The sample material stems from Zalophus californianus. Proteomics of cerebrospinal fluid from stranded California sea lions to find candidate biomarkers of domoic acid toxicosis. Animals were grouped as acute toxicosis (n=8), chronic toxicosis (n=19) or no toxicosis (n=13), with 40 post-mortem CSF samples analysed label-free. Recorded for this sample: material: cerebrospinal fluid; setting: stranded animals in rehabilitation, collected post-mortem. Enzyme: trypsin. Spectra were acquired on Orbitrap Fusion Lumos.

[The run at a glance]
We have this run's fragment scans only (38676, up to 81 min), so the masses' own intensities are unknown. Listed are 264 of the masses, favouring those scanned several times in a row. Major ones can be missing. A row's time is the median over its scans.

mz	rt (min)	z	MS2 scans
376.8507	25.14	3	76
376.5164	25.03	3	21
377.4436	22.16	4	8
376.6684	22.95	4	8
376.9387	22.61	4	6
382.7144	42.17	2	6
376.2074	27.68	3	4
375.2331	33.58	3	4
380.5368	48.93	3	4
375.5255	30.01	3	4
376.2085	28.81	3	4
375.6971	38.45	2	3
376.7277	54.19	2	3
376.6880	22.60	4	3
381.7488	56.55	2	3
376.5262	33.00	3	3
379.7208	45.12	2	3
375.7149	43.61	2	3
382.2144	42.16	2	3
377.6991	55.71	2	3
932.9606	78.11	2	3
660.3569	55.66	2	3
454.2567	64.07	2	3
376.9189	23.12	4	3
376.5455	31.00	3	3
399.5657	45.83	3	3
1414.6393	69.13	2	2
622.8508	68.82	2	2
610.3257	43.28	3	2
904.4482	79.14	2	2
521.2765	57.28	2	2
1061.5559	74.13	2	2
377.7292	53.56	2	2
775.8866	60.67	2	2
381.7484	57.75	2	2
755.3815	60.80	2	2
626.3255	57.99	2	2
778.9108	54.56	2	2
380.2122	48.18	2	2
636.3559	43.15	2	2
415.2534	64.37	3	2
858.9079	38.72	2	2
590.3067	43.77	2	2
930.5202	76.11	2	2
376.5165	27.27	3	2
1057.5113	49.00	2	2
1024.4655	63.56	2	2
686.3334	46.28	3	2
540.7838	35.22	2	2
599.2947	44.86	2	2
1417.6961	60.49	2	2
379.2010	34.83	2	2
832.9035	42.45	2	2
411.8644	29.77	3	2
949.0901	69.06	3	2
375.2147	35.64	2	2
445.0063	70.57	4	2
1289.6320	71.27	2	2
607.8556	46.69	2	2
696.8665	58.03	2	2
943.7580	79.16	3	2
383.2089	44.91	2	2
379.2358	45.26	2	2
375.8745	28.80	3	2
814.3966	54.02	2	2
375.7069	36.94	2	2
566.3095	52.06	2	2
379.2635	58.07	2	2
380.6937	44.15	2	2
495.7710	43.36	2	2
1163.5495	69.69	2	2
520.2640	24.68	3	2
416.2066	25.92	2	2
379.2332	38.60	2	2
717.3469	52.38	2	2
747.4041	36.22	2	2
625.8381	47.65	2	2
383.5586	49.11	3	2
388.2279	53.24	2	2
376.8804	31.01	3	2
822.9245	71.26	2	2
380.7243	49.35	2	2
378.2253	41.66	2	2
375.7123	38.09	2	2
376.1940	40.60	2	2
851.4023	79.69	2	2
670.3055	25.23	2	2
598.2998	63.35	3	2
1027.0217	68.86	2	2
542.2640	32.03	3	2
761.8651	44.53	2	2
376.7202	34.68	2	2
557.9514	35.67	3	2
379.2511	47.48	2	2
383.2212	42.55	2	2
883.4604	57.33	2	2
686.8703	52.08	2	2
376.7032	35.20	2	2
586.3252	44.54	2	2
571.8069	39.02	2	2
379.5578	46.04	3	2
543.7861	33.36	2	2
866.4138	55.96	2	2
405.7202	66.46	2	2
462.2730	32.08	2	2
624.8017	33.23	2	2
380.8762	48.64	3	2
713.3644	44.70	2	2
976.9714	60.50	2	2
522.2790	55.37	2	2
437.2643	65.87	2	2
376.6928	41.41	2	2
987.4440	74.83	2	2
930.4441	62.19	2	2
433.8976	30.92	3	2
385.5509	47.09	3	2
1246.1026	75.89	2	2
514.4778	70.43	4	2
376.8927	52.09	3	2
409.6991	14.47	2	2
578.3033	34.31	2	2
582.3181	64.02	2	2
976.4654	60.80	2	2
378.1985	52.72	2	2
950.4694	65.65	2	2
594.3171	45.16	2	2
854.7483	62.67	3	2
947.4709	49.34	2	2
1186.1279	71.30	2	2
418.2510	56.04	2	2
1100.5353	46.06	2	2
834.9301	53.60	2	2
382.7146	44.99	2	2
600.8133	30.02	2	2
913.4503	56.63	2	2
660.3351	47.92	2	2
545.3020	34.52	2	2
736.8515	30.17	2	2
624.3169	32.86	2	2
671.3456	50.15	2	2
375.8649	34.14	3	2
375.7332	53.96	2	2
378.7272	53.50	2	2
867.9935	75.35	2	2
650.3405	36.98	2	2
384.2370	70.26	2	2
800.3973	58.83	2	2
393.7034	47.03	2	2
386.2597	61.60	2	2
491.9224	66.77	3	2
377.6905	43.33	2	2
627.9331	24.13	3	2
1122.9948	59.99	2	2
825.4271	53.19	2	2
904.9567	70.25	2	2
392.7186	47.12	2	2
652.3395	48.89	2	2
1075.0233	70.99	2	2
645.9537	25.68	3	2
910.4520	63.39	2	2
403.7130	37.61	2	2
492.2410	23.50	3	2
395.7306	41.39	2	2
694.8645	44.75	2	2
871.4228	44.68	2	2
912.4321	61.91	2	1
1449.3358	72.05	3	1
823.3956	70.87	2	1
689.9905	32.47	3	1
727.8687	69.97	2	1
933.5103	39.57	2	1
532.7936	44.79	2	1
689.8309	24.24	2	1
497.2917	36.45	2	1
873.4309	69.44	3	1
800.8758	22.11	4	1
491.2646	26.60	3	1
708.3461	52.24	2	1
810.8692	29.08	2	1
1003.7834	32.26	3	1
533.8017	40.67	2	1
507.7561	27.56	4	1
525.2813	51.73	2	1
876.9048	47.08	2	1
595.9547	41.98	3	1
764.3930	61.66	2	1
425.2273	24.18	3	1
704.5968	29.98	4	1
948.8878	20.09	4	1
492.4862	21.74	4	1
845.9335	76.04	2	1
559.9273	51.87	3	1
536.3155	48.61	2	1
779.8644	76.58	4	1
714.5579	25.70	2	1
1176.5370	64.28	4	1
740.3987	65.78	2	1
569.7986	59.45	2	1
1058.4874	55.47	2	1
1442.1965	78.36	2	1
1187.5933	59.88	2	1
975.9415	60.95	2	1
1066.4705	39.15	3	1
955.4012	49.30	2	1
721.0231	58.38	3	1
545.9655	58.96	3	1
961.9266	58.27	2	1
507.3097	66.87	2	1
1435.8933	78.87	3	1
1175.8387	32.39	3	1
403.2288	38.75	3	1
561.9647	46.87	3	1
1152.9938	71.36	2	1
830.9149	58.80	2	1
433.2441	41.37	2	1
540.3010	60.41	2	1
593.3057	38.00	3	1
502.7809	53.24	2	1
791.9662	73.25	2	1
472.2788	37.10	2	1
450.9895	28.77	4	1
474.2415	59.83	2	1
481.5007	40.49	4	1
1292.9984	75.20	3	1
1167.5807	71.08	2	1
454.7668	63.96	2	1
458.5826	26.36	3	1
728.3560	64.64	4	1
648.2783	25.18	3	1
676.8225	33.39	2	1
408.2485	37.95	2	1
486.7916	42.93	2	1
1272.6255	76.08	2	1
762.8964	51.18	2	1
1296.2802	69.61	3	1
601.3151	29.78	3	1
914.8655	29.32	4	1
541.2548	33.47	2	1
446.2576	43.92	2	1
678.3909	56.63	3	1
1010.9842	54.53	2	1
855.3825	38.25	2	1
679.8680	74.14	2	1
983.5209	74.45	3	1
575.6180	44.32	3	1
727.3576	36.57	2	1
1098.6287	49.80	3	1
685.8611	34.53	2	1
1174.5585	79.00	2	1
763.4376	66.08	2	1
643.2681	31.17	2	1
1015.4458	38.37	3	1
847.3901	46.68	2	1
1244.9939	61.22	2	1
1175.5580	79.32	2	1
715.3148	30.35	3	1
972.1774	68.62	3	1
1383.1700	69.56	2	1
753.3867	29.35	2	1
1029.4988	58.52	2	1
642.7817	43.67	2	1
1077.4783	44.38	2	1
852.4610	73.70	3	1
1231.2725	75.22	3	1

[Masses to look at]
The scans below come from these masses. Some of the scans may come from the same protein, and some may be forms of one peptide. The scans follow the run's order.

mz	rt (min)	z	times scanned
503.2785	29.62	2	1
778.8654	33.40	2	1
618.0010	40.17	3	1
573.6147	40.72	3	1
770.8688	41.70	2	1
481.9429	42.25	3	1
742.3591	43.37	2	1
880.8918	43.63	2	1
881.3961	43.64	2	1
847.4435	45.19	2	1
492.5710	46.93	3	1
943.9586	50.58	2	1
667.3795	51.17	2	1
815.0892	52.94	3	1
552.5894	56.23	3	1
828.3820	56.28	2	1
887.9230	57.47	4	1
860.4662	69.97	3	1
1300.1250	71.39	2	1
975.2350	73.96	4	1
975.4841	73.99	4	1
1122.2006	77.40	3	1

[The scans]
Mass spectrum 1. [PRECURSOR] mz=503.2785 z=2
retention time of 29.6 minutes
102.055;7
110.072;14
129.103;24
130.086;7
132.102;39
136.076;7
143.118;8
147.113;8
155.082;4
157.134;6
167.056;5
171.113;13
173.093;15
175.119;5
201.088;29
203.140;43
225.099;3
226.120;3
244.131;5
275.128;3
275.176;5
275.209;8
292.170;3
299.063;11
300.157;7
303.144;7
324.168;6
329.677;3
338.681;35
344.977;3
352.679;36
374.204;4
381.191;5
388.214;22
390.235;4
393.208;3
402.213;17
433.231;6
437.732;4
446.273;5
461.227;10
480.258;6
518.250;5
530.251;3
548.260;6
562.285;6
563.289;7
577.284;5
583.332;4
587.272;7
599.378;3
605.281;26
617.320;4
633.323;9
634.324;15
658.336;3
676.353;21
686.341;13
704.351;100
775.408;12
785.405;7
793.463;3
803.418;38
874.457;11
Possible peptides:
1. HHC(+57.02)IRVAL - 0.70
2. anything else - 0.30
Protein: Growth factor receptor-bound protein 10 isoform X1 (GRB10, A0A6J2BEY0), if the peptide is right
Fragment assignments: 132.102 = y1, 203.140 = y2, 275.128 = b2, 704.351 = b5, 352.679 = b5++, 803.418 = b6, 402.213 = b6++, 874.457 = b7, 437.732 = b7++, 686.341 = b5-H2O, 785.405 = b6-H2O, 393.208 = b6-H2O++, 676.353 = a5, 143.118 = VA-CO internal, 171.113 = VA internal, 110.072 = immonium H

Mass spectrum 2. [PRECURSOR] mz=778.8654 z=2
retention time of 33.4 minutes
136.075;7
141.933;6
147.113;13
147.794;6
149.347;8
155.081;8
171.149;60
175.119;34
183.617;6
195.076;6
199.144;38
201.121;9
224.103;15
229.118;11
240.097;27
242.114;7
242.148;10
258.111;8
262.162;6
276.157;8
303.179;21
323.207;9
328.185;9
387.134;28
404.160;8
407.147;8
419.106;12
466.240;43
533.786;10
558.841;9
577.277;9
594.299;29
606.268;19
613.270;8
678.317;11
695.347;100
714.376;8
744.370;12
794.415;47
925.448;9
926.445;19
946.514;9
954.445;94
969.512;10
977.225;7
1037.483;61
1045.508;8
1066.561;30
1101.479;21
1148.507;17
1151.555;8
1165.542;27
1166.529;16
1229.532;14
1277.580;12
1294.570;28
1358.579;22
Possible peptides:
1. VVEQM(+15.99)C(+57.02)VTQYQR - 0.99
Protein: Major prion protein (LOC113938055, A0A6J2FG37)
Fragment assignments: 175.119 = y1, 303.179 = y2, 466.240 = y3, 594.299 = y4, 695.347 = y5, 794.415 = y6, 954.445 = y7, 1101.479 = y8, 1229.532 = y9, 1358.579 = y10, 199.144 = b2, 328.185 = b3, 577.277 = y4-NH3, 678.317 = y5-NH3, 1037.483 = y8-CH4SO, 1165.542 = y9-CH4SO, 606.268 = y9-H2O++, 171.149 = a2, 201.121 = VT internal, 229.118 = VE internal, 136.075 = immonium Y

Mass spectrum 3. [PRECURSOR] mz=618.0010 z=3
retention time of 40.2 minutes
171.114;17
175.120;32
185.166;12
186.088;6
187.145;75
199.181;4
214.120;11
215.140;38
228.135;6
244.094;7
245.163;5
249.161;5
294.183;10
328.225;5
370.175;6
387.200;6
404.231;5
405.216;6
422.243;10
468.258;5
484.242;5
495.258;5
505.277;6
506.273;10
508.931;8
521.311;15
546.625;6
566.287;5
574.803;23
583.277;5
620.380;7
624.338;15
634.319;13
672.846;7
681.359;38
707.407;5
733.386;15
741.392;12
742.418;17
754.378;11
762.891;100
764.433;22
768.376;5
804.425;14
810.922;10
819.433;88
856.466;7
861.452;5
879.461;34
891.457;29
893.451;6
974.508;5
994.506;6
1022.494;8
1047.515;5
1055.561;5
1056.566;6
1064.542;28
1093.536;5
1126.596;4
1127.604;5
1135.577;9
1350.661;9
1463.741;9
Possible peptides:
1. VIPEDGLAAQNPENVKR via the M+2 peak - 0.75
2. anything else - 0.25
Protein: 2-oxoglutarate dehydrogenase complex component E1 (OGDH, A0A6J2BAF8), if the peptide is right
Fragment assignments: 175.120 = y1, 742.418 = y6, 856.466 = y7, 1055.561 = y9, 1126.596 = y10, 994.506 = b10, 484.242 = y8-NH3++, 185.166 = a2, 1056.566 = y9 13C, 1127.604 = y10 13C

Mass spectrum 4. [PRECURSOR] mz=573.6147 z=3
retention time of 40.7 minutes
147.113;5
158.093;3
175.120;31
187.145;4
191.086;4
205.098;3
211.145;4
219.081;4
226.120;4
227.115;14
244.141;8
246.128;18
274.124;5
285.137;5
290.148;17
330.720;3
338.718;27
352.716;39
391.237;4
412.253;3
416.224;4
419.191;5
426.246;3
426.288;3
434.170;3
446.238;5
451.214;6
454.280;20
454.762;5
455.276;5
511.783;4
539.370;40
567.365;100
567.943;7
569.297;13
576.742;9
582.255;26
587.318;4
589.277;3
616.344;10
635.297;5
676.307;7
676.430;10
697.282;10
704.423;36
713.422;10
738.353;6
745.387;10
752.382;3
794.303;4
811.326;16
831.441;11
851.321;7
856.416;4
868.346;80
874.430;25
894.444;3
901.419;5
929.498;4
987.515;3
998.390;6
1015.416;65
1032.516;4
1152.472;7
Possible peptides:
1. SRPLIHFGNDYEDR - 0.99
Protein: Major prion protein (LOC113938055, A0A6J2FG37)
Fragment assignments: 175.120 = y1, 290.148 = y2, 419.191 = y3, 582.255 = y4, 697.282 = y5, 811.326 = y6, 868.346 = y7, 1015.416 = y8, 1152.472 = y9, 576.742 = y9++, 738.353 = y12++, 244.141 = b2, 454.280 = b4, 567.365 = b5, 704.423 = b6, 352.716 = b6++, 426.246 = b7++, 454.762 = b8++, 511.783 = b9++, 569.297 = b10++, 158.093 = y1-NH3, 794.303 = y6-NH3, 851.321 = y7-NH3, 998.390 = y8-NH3, 227.115 = b2-NH3, 539.370 = a5, 676.430 = a6, 567.943 = p-NH3+++, 205.098 = FG internal, 211.145 = PL internal, 285.137 = HF internal, 434.170 = FGND internal

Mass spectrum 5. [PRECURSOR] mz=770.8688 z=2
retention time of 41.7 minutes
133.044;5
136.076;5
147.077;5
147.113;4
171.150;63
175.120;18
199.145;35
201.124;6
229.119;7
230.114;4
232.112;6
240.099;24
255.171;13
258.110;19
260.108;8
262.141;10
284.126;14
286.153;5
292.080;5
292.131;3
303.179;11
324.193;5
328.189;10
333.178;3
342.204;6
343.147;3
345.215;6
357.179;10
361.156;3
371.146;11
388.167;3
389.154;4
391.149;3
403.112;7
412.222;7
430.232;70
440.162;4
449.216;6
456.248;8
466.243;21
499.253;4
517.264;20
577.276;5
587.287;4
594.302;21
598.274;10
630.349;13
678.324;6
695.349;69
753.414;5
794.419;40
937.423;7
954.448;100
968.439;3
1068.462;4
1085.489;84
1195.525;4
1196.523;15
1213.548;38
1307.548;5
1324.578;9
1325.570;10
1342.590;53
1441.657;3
Against scan 2, the neutral mass is about 15.99 Da lighter. Recurring here: that scan's b3, y1, y2, y3, y4, y5, y6 and y7. Shifted by that mass: that scan's y8 to 1085.489, y9 to 1213.548, y10 to 1342.590.
Possible peptides:
1. VVEQMC(+57.02)VTQYQR - 0.99
Protein: Major prion protein (LOC113938055, A0A6J2FG37)
Fragment assignments: 175.120 = y1, 303.179 = y2, 466.243 = y3, 594.302 = y4, 695.349 = y5, 794.419 = y6, 954.448 = y7, 1085.489 = y8, 1213.548 = y9, 1342.590 = y10, 1441.657 = y11, 199.145 = b2, 328.189 = b3, 456.248 = b4, 587.287 = b5, 286.153 = y2-NH3, 449.216 = y3-NH3, 577.276 = y4-NH3, 678.324 = y5-NH3, 937.423 = y7-NH3, 1068.462 = y8-NH3, 1196.523 = y9-NH3, 598.274 = y9-H2O++, 1324.578 = y10-H2O, 1325.570 = y10-NH3, 171.150 = a2, 201.124 = VT internal, 229.119 = VE internal, 230.114 = TQ internal, 232.112 = QM-CO internal, 240.099 = EQ-H2O internal, 258.110 = EQ internal, 260.108 = QM internal, 292.080 = MC(+57.02) internal, 292.131 = QY internal, 343.147 = C(+57.02)VT-H2O internal, 357.179 = VEQ internal, 361.156 = C(+57.02)VT internal, 391.149 = MC(+57.02)V internal, 133.044 = immonium C(cam), 136.076 = immonium Y

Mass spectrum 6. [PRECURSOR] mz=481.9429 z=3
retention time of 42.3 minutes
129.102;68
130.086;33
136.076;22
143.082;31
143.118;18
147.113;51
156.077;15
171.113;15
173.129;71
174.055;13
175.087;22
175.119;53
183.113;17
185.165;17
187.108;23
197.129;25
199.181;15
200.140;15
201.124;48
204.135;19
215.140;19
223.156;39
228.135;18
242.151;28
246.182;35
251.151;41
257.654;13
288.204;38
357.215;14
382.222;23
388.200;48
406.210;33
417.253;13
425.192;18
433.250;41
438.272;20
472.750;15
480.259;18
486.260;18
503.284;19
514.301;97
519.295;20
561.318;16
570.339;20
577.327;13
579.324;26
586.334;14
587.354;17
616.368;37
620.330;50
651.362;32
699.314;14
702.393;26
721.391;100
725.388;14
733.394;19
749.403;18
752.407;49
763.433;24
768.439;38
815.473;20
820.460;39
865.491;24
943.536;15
Possible peptides:
1. HLLNTITHPEIR - 0.99
Protein: Dephospho-CoA kinase domain-containing protein (DCAKD, A0A6J2AWA2)
Fragment assignments: 175.119 = y1, 288.204 = y2, 417.253 = y3, 514.301 = y4, 257.654 = y4++, 651.362 = y5, 752.407 = y6, 865.491 = y7, 433.250 = y7++, 251.151 = b2, 579.324 = b5, 561.318 = b5-H2O, 223.156 = a2

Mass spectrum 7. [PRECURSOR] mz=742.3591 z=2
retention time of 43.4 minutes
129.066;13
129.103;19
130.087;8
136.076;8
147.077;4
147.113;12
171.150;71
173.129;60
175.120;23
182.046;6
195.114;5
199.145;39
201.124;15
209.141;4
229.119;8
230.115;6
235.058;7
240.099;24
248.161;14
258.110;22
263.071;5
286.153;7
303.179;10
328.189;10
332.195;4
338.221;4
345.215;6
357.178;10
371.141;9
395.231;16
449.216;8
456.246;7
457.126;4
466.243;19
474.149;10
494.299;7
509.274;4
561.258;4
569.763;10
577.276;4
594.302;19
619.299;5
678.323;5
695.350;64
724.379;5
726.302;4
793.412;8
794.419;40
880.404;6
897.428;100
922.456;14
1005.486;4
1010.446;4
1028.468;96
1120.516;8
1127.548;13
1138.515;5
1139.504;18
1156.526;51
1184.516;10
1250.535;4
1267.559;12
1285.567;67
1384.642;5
Compared with scan 5, this peptide measures about 57.02 Da lighter. Recurring here: scan 5's b3, b4, y1, y2, y3, y4, y5 and y6. Shifted by that mass: that scan's y7 to 897.428, y8 to 1028.468, y9 to 1156.526, y10 to 1285.567, y11 to 1384.642.
Possible peptides:
1. VVEQMCVTQYQR - 0.99
Protein: Major prion protein (LOC113938055, A0A6J2FG37)
Fragment assignments: 175.120 = y1, 303.179 = y2, 466.243 = y3, 594.302 = y4, 695.350 = y5, 794.419 = y6, 897.428 = y7, 449.216 = y7++, 1028.468 = y8, 1156.526 = y9, 1285.567 = y10, 1384.642 = y11, 199.145 = b2, 328.189 = b3, 456.246 = b4, 286.153 = y2-NH3, 577.276 = y4-NH3, 678.323 = y5-NH3, 880.404 = y7-NH3, 1138.515 = y9-H2O, 1139.504 = y9-NH3, 569.763 = y9-H2O++, 1267.559 = y10-H2O, 171.150 = a2, 173.129 = VT-CO internal, 201.124 = VT internal, 229.119 = VE internal, 230.115 = TQ internal, 235.058 = MC internal, 240.099 = EQ-H2O internal, 258.110 = EQ internal, 357.178 = VEQ internal, 136.076 = immonium Y

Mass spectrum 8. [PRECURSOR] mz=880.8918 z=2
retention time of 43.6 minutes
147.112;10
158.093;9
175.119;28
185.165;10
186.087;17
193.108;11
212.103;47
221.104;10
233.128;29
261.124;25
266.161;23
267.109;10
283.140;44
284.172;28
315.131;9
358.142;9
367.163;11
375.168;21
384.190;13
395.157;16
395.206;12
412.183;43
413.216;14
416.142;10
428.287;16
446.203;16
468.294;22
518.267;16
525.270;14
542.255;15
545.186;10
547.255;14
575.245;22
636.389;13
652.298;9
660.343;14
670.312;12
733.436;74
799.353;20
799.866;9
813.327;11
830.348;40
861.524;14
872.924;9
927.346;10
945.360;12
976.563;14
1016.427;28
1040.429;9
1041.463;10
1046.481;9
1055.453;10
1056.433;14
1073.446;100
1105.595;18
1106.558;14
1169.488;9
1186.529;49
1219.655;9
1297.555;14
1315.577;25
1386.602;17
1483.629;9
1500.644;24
Possible peptides:
1. YPNAELGWC(+57.02)QEEHK - 0.99
Protein: 2-oxoglutarate dehydrogenase complex component E1 (OGDH, A0A6J2BAF8)
Fragment assignments: 147.112 = y1, 284.172 = y2, 413.216 = y3, 542.255 = y4, 670.312 = y5, 830.348 = y6, 1016.427 = y7, 1073.446 = y8, 1186.529 = y9, 1315.577 = y10, 1386.602 = y11, 1500.644 = y12, 799.353 = y13++, 261.124 = b2, 375.168 = b3, 446.203 = b4, 575.245 = b5, 266.161 = y2-H2O, 395.206 = y3-H2O, 652.298 = y5-H2O, 813.327 = y6-NH3, 1055.453 = y8-H2O, 1056.433 = y8-NH3, 1169.488 = y9-NH3, 1297.555 = y10-H2O, 1483.629 = y12-NH3, 358.142 = b3-NH3, 233.128 = a2, 158.093 = NA-CO internal, 186.087 = NA internal, 212.103 = PN internal, 267.109 = EH internal, 283.140 = PNA internal, 315.131 = NAE internal, 412.183 = PNAE internal, 525.270 = PNAEL internal

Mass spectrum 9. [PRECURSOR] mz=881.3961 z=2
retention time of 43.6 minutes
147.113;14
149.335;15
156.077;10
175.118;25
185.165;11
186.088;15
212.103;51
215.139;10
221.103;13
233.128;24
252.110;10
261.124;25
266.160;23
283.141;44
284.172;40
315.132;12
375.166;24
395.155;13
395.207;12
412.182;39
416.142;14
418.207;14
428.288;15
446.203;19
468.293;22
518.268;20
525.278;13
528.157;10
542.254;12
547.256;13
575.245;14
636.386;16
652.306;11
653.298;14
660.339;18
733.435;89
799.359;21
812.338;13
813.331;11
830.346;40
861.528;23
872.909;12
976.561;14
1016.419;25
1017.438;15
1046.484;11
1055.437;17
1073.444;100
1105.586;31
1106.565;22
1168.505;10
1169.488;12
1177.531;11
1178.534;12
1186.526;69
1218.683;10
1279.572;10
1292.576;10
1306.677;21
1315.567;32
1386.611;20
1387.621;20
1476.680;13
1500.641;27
Possible peptides:
1. YPNAELGWC(+57.02)QEEHK via the M+1 peak - 0.99
Protein: 2-oxoglutarate dehydrogenase complex component E1 (OGDH, A0A6J2BAF8)
Fragment assignments: 147.113 = y1, 284.172 = y2, 542.254 = y4, 830.346 = y6, 1016.419 = y7, 1073.444 = y8, 1186.526 = y9, 1315.567 = y10, 1386.611 = y11, 1500.641 = y12, 799.359 = y13++, 261.124 = b2, 375.166 = b3, 446.203 = b4, 575.245 = b5, 266.160 = y2-H2O, 395.207 = y3-H2O, 652.306 = y5-H2O, 812.338 = y6-H2O, 1055.437 = y8-H2O, 1168.505 = y9-H2O, 1169.488 = y9-NH3, 233.128 = a2, 418.207 = a4, 186.088 = NA internal, 212.103 = PN internal, 283.141 = PNA internal, 315.132 = NAE internal, 412.182 = PNAE internal, 1387.621 = y11 13C

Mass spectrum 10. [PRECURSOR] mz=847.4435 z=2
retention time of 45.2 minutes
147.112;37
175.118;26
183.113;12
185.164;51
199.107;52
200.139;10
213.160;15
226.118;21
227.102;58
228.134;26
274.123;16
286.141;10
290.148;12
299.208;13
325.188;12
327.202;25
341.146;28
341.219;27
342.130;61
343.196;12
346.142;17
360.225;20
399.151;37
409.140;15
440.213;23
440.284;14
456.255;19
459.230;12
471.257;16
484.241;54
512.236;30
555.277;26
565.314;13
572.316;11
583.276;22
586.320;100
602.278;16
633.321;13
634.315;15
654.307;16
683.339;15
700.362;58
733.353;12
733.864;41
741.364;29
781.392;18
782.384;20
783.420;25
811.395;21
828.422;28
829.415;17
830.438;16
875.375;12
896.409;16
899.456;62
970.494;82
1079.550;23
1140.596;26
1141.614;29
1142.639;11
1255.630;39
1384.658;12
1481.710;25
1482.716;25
Possible peptides:
1. VIPEDGLAAQNPENVK - 0.99
Protein: 2-oxoglutarate dehydrogenase complex component E1 (OGDH, A0A6J2BAF8)
Fragment assignments: 147.112 = y1, 360.225 = y3, 586.320 = y5, 700.362 = y6, 828.422 = y7, 899.456 = y8, 970.494 = y9, 1140.596 = y11, 1255.630 = y12, 1384.658 = y13, 1481.710 = y14, 741.364 = y14++, 213.160 = b2, 343.196 = y3-NH3, 471.257 = y4-H2O, 683.339 = y6-NH3, 811.395 = y7-NH3, 185.164 = a2, 286.141 = DGL internal, 341.146 = NPE internal, 342.130 = PED internal, 399.151 = PEDG internal, 440.213 = PENV internal, 512.236 = PEDGL internal, 583.276 = PEDGLA internal, 1482.716 = y14 13C

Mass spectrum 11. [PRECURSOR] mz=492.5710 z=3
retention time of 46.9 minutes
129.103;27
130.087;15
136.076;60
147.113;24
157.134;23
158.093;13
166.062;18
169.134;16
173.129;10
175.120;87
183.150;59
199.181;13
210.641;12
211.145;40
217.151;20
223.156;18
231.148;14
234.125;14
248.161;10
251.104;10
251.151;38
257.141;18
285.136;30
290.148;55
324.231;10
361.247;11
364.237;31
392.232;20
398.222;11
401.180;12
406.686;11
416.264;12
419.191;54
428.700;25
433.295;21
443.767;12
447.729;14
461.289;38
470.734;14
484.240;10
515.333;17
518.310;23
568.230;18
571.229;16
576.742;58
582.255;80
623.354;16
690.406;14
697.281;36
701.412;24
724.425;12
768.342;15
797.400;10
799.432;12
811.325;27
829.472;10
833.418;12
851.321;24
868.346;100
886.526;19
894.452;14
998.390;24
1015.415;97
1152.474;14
Compared with scan 4, the neutral mass is about 243.13 Da lighter. Recurring here: scan 4's y3, y4, y5, y6, y7, y8, y9 and y9++. Shifted by that mass, divided by the ion's charge: scan 4's b4 to 211.145 (b2 here), b5 to 324.231 (b3 here), b6 to 461.289 (b4 here), b6++ to 231.148 (b4++ here), b10++ to 447.729 (b8++ here).
Possible peptides:
1. PLIHFGNDYEDR - 0.99
Protein: Major prion protein (LOC113938055, A0A6J2FG37)
Fragment assignments: 175.120 = y1, 290.148 = y2, 419.191 = y3, 582.255 = y4, 697.281 = y5, 811.325 = y6, 868.346 = y7, 1015.415 = y8, 1152.474 = y9, 576.742 = y9++, 211.145 = b2, 324.231 = b3, 461.289 = b4, 231.148 = b4++, 894.452 = b8, 447.729 = b8++, 158.093 = y1-NH3, 401.180 = y3-H2O, 851.321 = y7-NH3, 998.390 = y8-NH3, 568.230 = y9-NH3++, 183.150 = a2, 433.295 = a4, 223.156 = IH-CO internal, 251.151 = IH internal, 257.141 = HF-CO internal, 285.136 = HF internal, 364.237 = LIH internal, 398.222 = IHF internal, 136.076 = immonium Y

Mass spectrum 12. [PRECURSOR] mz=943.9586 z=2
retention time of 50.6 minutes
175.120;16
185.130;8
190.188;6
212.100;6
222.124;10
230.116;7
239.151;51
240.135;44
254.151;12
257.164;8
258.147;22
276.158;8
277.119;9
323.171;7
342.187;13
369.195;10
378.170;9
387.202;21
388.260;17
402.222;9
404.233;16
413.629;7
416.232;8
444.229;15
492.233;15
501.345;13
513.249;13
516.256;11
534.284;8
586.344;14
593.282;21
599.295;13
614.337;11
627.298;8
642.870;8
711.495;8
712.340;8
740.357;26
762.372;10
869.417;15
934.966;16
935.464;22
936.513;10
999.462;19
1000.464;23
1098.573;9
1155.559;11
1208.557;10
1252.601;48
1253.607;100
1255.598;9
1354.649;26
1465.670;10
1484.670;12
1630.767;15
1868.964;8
Possible peptides:
1. QKFETPGVMQFTSEEK via the M+1 peak - 0.99
Protein: 2-oxoglutarate dehydrogenase complex component E1 (OGDH, A0A6J2BAF8)
Fragment assignments: 276.158 = y2, 492.233 = y4, 593.282 = y5, 740.357 = y6, 999.462 = y8, 1155.559 = y10, 1252.601 = y11, 257.164 = b2, 404.233 = b3, 258.147 = y2-H2O, 1465.670 = y13-NH3, 239.151 = b2-H2O, 240.135 = b2-NH3, 387.202 = b3-NH3, 516.256 = b4-NH3, 254.151 = PGV internal, 378.170 = FET internal, 1000.464 = y8 13C, 1253.607 = y11 13C

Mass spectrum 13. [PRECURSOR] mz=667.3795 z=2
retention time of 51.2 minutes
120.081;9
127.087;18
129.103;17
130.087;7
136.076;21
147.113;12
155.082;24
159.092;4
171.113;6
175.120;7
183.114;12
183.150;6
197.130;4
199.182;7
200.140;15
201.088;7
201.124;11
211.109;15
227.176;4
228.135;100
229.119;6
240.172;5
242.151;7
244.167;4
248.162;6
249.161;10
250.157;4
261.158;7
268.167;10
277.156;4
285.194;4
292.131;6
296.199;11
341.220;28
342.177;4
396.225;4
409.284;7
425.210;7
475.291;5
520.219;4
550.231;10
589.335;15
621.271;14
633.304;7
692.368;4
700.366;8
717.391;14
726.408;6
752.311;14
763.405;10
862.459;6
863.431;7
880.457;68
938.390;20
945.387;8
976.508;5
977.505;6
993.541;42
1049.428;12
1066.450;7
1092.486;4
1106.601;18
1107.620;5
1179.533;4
Possible peptides:
1. LNIIYQNNLTK - 0.99
Protein: Glutathione reductase (GSR, A0A6J2DII0)
Fragment assignments: 147.113 = y1, 248.162 = y2, 475.291 = y4, 589.335 = y5, 717.391 = y6, 880.457 = y7, 993.541 = y8, 228.135 = b2, 341.220 = b3, 129.103 = y1-H2O, 130.087 = y1-NH3, 700.366 = y6-NH3, 863.431 = y7-NH3, 976.508 = y8-NH3, 211.109 = b2-NH3, 200.140 = a2, 199.182 = II-CO internal, 227.176 = II internal, 249.161 = IY-CO internal, 277.156 = IY internal, 292.131 = YQ internal, 342.177 = NNL internal, 520.219 = YQNN internal, 136.076 = immonium Y

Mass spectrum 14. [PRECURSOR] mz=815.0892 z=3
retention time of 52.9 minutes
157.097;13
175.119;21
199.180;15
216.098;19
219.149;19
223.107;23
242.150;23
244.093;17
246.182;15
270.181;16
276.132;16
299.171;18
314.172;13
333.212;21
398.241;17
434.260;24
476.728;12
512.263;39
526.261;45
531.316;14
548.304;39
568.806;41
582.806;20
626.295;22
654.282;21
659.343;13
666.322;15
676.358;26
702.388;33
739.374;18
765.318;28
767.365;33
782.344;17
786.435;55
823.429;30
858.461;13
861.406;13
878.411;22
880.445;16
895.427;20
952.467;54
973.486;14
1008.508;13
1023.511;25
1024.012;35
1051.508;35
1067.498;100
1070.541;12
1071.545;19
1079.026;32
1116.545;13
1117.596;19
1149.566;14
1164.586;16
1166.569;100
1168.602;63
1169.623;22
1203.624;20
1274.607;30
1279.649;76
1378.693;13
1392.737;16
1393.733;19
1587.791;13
Possible peptides:
1. VGIQTDDKGHIIVDEFQNTSVK - 0.99
Protein: Glutathione reductase (GSR, A0A6J2DII0)
Fragment assignments: 246.182 = y2, 333.212 = y3, 434.260 = y4, 548.304 = y5, 676.358 = y6, 823.429 = y7, 952.467 = y8, 1067.498 = y9, 1166.569 = y10, 1279.649 = y11, 1392.737 = y12, 1023.511 = y18++, 157.097 = b2, 270.181 = b3, 398.241 = b4, 1051.508 = b10, 526.261 = b10++, 1164.586 = b11, 582.806 = b11++, 659.343 = y6-NH3, 1079.026 = y19-NH3++, 216.098 = NT internal, 242.150 = IQ internal, 276.132 = FQ internal, 299.171 = GIQ internal, 1024.012 = y18++ 13C, 1393.733 = y12 13C

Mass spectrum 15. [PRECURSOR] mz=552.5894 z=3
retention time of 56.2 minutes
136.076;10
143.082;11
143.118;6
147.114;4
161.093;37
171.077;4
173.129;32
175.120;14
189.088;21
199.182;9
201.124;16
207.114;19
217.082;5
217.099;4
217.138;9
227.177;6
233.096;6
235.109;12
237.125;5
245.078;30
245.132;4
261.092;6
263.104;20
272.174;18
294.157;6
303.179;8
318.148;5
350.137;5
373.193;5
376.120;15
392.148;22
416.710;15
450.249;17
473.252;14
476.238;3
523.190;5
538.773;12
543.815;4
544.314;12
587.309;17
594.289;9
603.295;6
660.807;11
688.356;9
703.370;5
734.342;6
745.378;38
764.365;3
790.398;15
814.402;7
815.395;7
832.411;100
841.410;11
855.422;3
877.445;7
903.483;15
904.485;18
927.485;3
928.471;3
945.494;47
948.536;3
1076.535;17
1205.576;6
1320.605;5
Possible peptides:
1. TSFDEMLSGTHFQR - 0.99
Protein: 2-oxoglutarate dehydrogenase complex component E1 (OGDH, A0A6J2BAF8)
Fragment assignments: 175.120 = y1, 303.179 = y2, 450.249 = y3, 587.309 = y4, 294.157 = y4++, 688.356 = y5, 745.378 = y6, 373.193 = y6++, 832.411 = y7, 416.710 = y7++, 945.494 = y8, 473.252 = y8++, 1076.535 = y9, 538.773 = y9++, 1205.576 = y10, 603.295 = y10++, 1320.605 = y11, 660.807 = y11++, 734.342 = y12++, 189.088 = b2, 814.402 = y7-H2O, 927.485 = y8-H2O, 928.471 = y8-NH3, 594.289 = y10-H2O++, 171.077 = b2-H2O, 318.148 = b3-H2O, 161.093 = a2, 173.129 = LS-CO internal, 201.124 = LS internal, 207.114 = SF-CO internal, 217.082 = DE-CO internal, 217.099 = SF-H2O internal, 217.138 = ML-CO internal, 233.096 = EM-CO internal, 235.109 = SF internal, 245.078 = DE internal, 245.132 = ML internal, 261.092 = EM internal, 263.104 = FD internal, 350.137 = SFD internal, 376.120 = DEM internal, 392.148 = FDE internal, 523.190 = FDEM internal

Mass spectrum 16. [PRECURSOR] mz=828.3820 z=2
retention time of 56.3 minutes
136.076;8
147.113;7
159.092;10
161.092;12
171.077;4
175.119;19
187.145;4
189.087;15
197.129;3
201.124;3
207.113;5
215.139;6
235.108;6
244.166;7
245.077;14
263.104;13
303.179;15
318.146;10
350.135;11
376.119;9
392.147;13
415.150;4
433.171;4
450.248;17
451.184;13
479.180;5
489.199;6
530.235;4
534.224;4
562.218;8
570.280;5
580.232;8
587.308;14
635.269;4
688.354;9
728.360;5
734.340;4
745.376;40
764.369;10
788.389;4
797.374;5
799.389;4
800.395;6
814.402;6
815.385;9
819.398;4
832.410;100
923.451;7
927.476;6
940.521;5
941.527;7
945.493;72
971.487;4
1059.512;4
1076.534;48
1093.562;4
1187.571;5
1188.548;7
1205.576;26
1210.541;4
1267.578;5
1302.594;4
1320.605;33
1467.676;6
Same neutral mass as scan 15, at another charge and at about the same time. Recurring here: scan 15's y5, y6, y7, y8, y9, y10, y11 and y12++.
Possible peptides:
1. TSFDEMLSGTHFQR - 0.99
Protein: 2-oxoglutarate dehydrogenase complex component E1 (OGDH, A0A6J2BAF8)
Fragment assignments: 175.119 = y1, 303.179 = y2, 450.248 = y3, 587.308 = y4, 688.354 = y5, 745.376 = y6, 832.410 = y7, 945.493 = y8, 1076.534 = y9, 1205.576 = y10, 1320.605 = y11, 1467.676 = y12, 734.340 = y12++, 189.087 = b2, 451.184 = b4, 580.232 = b5, 570.280 = y4-NH3, 814.402 = y7-H2O, 815.385 = y7-NH3, 927.476 = y8-H2O, 1059.512 = y9-NH3, 1187.571 = y10-H2O, 1188.548 = y10-NH3, 1302.594 = y11-H2O, 171.077 = b2-H2O, 318.146 = b3-H2O, 433.171 = b4-H2O, 562.218 = b5-H2O, 161.092 = a2, 201.124 = LS internal, 207.113 = SF-CO internal, 235.108 = SF internal, 245.077 = DE internal, 263.104 = FD internal, 350.135 = SFD internal, 376.119 = DEM internal, 392.147 = FDE internal, 479.180 = SFDE internal, 489.199 = DEML internal

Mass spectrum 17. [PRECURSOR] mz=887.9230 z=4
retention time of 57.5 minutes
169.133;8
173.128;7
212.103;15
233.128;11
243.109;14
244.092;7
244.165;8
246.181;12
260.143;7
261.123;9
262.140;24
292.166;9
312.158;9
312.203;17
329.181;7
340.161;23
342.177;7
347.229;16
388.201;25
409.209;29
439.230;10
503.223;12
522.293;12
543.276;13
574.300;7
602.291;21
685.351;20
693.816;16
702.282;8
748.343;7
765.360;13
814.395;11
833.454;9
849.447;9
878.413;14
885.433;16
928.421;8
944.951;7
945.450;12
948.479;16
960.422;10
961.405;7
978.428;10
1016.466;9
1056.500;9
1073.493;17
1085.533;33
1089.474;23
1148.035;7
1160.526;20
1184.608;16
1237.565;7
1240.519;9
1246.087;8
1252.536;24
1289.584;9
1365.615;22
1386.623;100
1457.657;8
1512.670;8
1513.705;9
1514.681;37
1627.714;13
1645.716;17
Possible peptides:
1. YPNQVYYKPVDQYSNQNNFVHDC(+57.02)VNITVK via the M+2 peak - 0.70
2. YPNQVYYKPVDQYSN(+0.98)QNNFVHDC(+57.02)VNITVK via the M+1 peak - 0.05
3. YPNQVYYKPVDQYSNQN(+0.98)NFVHDC(+57.02)VNITVK via the M+1 peak - 0.05
4. anything else - 0.20
Protein: Major prion protein (LOC113938055, A0A6J2FG37), if the peptide is right
Fragment assignments for the first candidate: 246.181 = y2, 347.229 = y3, 833.454 = y7, 948.479 = y8, 1085.533 = y9, 543.276 = y9++, 1184.608 = y10, 944.951 = y16++, 1148.035 = y19++, 1246.087 = y21++, 261.123 = b2, 503.223 = b4, 602.291 = b5, 765.360 = b6, 928.421 = b7, 1237.565 = y21-NH3++, 243.109 = b2-H2O, 233.128 = a2, 574.300 = a5, 312.158 = PVD internal, 329.181 = NIT internal, 340.161 = PNQ internal, 342.177 = NQV internal, 439.230 = PNQV internal, 945.450 = y16++ 13C

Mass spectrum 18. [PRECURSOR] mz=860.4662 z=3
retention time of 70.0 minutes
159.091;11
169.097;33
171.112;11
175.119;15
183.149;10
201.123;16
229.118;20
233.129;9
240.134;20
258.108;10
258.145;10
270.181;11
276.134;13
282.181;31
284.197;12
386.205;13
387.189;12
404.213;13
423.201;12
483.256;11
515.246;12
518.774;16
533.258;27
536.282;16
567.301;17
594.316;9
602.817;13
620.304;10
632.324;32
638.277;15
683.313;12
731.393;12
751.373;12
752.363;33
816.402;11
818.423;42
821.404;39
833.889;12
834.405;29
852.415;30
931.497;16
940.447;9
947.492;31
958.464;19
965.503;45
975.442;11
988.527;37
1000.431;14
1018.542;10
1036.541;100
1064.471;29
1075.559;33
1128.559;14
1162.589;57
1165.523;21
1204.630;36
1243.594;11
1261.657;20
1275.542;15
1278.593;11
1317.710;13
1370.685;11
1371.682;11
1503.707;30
Possible peptides: unknown
Part of the spectrum fits: AVDHINTTIAPALVSSGLSVVEQEK/3 at m/z 860.13, with 171.112 = b2, 404.213 = y3, 423.201 = b4, 533.258 = y4, 536.282 = b5, 632.324 = y5, 731.393 = y6, 751.373 = b7, 818.423 = y7, 965.503 = b9, 988.527 = y9, 1036.541 = b10, 1075.559 = y10, 1162.589 = y11, 1204.630 = b12, 1261.657 = y12, 1317.710 = b13

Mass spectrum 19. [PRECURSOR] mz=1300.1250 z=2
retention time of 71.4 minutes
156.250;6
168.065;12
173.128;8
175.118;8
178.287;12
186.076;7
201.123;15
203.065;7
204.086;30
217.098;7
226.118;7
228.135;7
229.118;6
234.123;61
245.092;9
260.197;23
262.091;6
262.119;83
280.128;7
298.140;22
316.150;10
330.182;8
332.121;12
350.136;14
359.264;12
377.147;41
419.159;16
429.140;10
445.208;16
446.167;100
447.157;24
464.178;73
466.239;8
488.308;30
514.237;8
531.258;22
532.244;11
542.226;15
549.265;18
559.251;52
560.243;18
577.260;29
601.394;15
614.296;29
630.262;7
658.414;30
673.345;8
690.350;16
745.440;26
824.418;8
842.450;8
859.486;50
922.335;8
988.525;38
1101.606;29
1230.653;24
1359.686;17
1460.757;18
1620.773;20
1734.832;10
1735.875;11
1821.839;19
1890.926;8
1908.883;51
Possible peptides:
1. NFDSIISSNC(+57.02)TEELENSGIEVLK via the M+1 peak - 0.99
Protein: Glutathione reductase (GSR, A0A6J2DII0)
Fragment assignments: 260.197 = y2, 359.264 = y3, 488.308 = y4, 601.394 = y5, 658.414 = y6, 745.440 = y7, 859.486 = y8, 988.525 = y9, 1101.606 = y10, 1230.653 = y11, 1359.686 = y12, 1460.757 = y13, 1620.773 = y14, 1734.832 = y15, 1821.839 = y16, 1908.883 = y17, 262.119 = b2, 377.147 = b3, 464.178 = b4, 577.260 = b5, 690.350 = b6, 842.450 = y8-NH3, 245.092 = b2-NH3, 446.167 = b4-H2O, 447.157 = b4-NH3, 559.251 = b5-H2O, 560.243 = b5-NH3, 234.123 = a2, 549.265 = a5, 173.128 = SI-CO internal, 201.123 = SI internal, 203.065 = DS internal, 229.118 = EV internal, 298.140 = DSI-H2O internal, 316.150 = DSI internal, 332.121 = FDS-H2O internal, 350.136 = FDS internal

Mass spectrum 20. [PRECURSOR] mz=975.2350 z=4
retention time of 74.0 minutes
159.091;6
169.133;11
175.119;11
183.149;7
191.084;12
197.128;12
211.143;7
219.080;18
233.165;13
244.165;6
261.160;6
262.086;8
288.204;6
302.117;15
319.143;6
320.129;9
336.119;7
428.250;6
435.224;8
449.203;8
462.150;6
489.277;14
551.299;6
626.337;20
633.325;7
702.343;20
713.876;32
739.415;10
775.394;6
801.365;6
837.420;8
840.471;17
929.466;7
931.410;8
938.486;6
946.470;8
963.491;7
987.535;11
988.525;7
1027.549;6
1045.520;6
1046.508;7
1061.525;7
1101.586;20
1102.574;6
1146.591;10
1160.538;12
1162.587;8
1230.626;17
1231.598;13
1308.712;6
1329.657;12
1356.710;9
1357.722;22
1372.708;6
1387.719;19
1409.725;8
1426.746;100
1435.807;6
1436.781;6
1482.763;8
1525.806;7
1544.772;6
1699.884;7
Possible peptides:
1. SMTC(+57.02)PSTGLTEDILTHIGNVASSVPVENFTIHGGLSR - 0.90
Protein: 2-oxoglutarate dehydrogenase complex component E1 (OGDH, A0A6J2BAF8)
Fragment assignments: 175.119 = y1, 489.277 = y5, 626.337 = y6, 739.415 = y7, 840.471 = y8, 987.535 = y9, 1101.586 = y10, 551.299 = y10++, 1230.626 = y11, 1426.746 = y13, 713.876 = y13++, 1525.806 = y14, 1699.884 = y16, 988.525 = y28+++, 219.080 = b2, 320.129 = b3, 1409.725 = y13-NH3, 302.117 = b3-H2O, 462.150 = b4-H2O, 191.084 = a2, 169.133 = VP-CO internal, 197.128 = VP internal, 262.086 = TC(+57.02) internal

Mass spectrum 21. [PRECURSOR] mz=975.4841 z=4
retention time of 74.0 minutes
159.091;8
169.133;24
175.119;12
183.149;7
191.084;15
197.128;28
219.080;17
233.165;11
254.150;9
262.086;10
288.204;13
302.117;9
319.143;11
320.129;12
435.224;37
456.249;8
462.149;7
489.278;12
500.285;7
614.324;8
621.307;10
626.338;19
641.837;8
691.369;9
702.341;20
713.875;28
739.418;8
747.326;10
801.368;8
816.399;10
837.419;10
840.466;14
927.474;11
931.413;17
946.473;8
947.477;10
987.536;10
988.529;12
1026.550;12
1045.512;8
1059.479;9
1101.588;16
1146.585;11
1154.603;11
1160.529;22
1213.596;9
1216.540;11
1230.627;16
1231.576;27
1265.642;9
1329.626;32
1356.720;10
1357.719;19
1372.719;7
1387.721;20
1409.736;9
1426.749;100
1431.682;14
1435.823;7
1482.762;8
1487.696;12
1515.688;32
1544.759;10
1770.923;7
Compared with scan 20, the neutral mass is about 1.00 Da heavier. The peaks in common include scan 20's y6, y7, y8, y9, y10, y11, y13 and y13++.
Possible peptides:
1. SMTC(+57.02)PSTGLTEDILTHIGN(+0.98)VASSVPVENFTIHGGLSR - 0.70
2. anything else - 0.30
Protein: 2-oxoglutarate dehydrogenase complex component E1 (OGDH, A0A6J2BAF8), if the peptide is right
Fragment assignments: 175.119 = y1, 489.278 = y5, 626.338 = y6, 739.418 = y7, 840.466 = y8, 987.536 = y9, 1101.588 = y10, 1230.627 = y11, 1426.749 = y13, 713.875 = y13++, 1770.923 = y17, 1146.585 = y22++, 1482.762 = y28++, 1026.550 = y29+++, 219.080 = b2, 320.129 = b3, 1213.596 = y11-NH3, 1409.736 = y13-NH3, 302.117 = b3-H2O, 462.149 = b4-H2O, 191.084 = a2, 456.249 = PSTGL internal

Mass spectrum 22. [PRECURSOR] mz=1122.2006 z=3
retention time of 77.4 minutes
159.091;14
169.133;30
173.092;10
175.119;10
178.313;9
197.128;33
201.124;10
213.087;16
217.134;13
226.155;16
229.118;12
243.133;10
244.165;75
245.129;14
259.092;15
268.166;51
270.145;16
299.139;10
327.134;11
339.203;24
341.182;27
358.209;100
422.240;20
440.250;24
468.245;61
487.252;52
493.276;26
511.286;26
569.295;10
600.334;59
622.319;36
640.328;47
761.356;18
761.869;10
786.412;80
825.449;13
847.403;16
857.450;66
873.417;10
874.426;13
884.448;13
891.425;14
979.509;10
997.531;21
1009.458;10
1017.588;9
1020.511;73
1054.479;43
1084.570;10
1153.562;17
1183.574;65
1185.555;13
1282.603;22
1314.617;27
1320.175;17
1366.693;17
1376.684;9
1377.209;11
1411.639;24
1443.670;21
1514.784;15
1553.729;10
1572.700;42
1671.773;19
Possible peptides:
1. TAPVAAEPFLSGTSSNYVEEMYYAWLENPK - 0.99
Protein: 2-oxoglutarate dehydrogenase complex component E1 (OGDH, A0A6J2BAF8)
Fragment assignments: 244.165 = y2, 358.209 = y3, 487.252 = y4, 600.334 = y5, 786.412 = y6, 857.450 = y7, 1020.511 = y8, 1183.574 = y9, 1314.617 = y10, 1443.670 = y11, 1572.700 = y12, 1671.773 = y13, 173.092 = b2, 270.145 = b3, 440.250 = b5, 511.286 = b6, 640.328 = b7, 884.448 = b9, 997.531 = b10, 1084.570 = b11, 226.155 = y2-H2O, 341.182 = y3-NH3, 1009.458 = y16-H2O++, 422.240 = b5-H2O, 493.276 = b6-H2O, 622.319 = b7-H2O, 169.133 = PV-CO internal, 197.128 = PV internal, 201.124 = LS internal, 217.134 = PF-CO internal, 229.118 = VE internal, 243.133 = LE internal, 245.129 = PF internal, 259.092 = EE internal, 268.166 = APV internal, 299.139 = YY-CO internal, 327.134 = YY internal, 339.203 = APVA internal, 468.245 = PVAAE internal, 159.091 = immonium W

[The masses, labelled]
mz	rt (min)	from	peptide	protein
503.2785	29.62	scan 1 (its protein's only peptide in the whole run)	HHC(+57.02)IRVAL (uncertain)	GRB10, if the peptide is right (rests on one peptide)
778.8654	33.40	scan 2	VVEQM(+15.99)C(+57.02)VTQYQR	Major prion protein (A0A6J2FG37)
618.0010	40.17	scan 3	VIPEDGLAAQNPENVKR via the M+2 peak (uncertain)	OGDH, if the peptide is right
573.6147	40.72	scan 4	SRPLIHFGNDYEDR	Major prion protein (A0A6J2FG37)
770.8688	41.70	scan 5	VVEQMC(+57.02)VTQYQR	Major prion protein (A0A6J2FG37)
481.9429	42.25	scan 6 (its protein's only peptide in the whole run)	HLLNTITHPEIR	DCAKD (rests on one peptide)
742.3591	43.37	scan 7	VVEQMCVTQYQR	Major prion protein (A0A6J2FG37)
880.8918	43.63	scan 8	YPNAELGWC(+57.02)QEEHK	OGDH
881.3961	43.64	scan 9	YPNAELGWC(+57.02)QEEHK via the M+1 peak	OGDH
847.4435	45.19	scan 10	VIPEDGLAAQNPENVK	OGDH
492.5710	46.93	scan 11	PLIHFGNDYEDR	Major prion protein (A0A6J2FG37)
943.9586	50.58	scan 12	QKFETPGVMQFTSEEK via the M+1 peak	OGDH
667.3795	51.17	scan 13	LNIIYQNNLTK	GSR
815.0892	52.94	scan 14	VGIQTDDKGHIIVDEFQNTSVK	GSR
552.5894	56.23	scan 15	TSFDEMLSGTHFQR	OGDH
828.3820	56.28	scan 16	TSFDEMLSGTHFQR	OGDH
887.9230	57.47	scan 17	YPNQVYYKPVDQYSNQNNFVHDC(+57.02)VNITVK via the M+2 peak (uncertain)	Major prion protein (A0A6J2FG37), if the peptide is right
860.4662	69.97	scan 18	unknown	-
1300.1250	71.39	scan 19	NFDSIISSNC(+57.02)TEELENSGIEVLK via the M+1 peak	GSR
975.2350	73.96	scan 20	SMTC(+57.02)PSTGLTEDILTHIGNVASSVPVENFTIHGGLSR	OGDH
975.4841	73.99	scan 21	SMTC(+57.02)PSTGLTEDILTHIGN(+0.98)VASSVPVENFTIHGGLSR (uncertain)	OGDH, if the peptide is right
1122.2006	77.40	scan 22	TAPVAAEPFLSGTSSNYVEEMYYAWLENPK	OGDH

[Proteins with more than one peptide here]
- Scans 2, 4, 5, 7 and 11: 3 peptides of Major prion protein (LOC113938055, A0A6J2FG37). These scans cover residues 141-154 and 215-226 of its 259 residues. Scan 17 may belong here too.
- Scans 8, 9, 10, 12, 15, 16, 20 and 22: 6 peptides of 2-oxoglutarate dehydrogenase complex component E1 (OGDH, A0A6J2BAF8). These scans cover residues 41-70, 251-266, 616-652, 885-914 and 963-976 of its 1038 residues. Scans 3 and 21 may belong here too.
- Scans 13, 14 and 19: 3 peptides of Glutathione reductase (GSR, A0A6J2DII0). These scans cover residues 151-161, 266-288 and 344-365 of its 519 residues.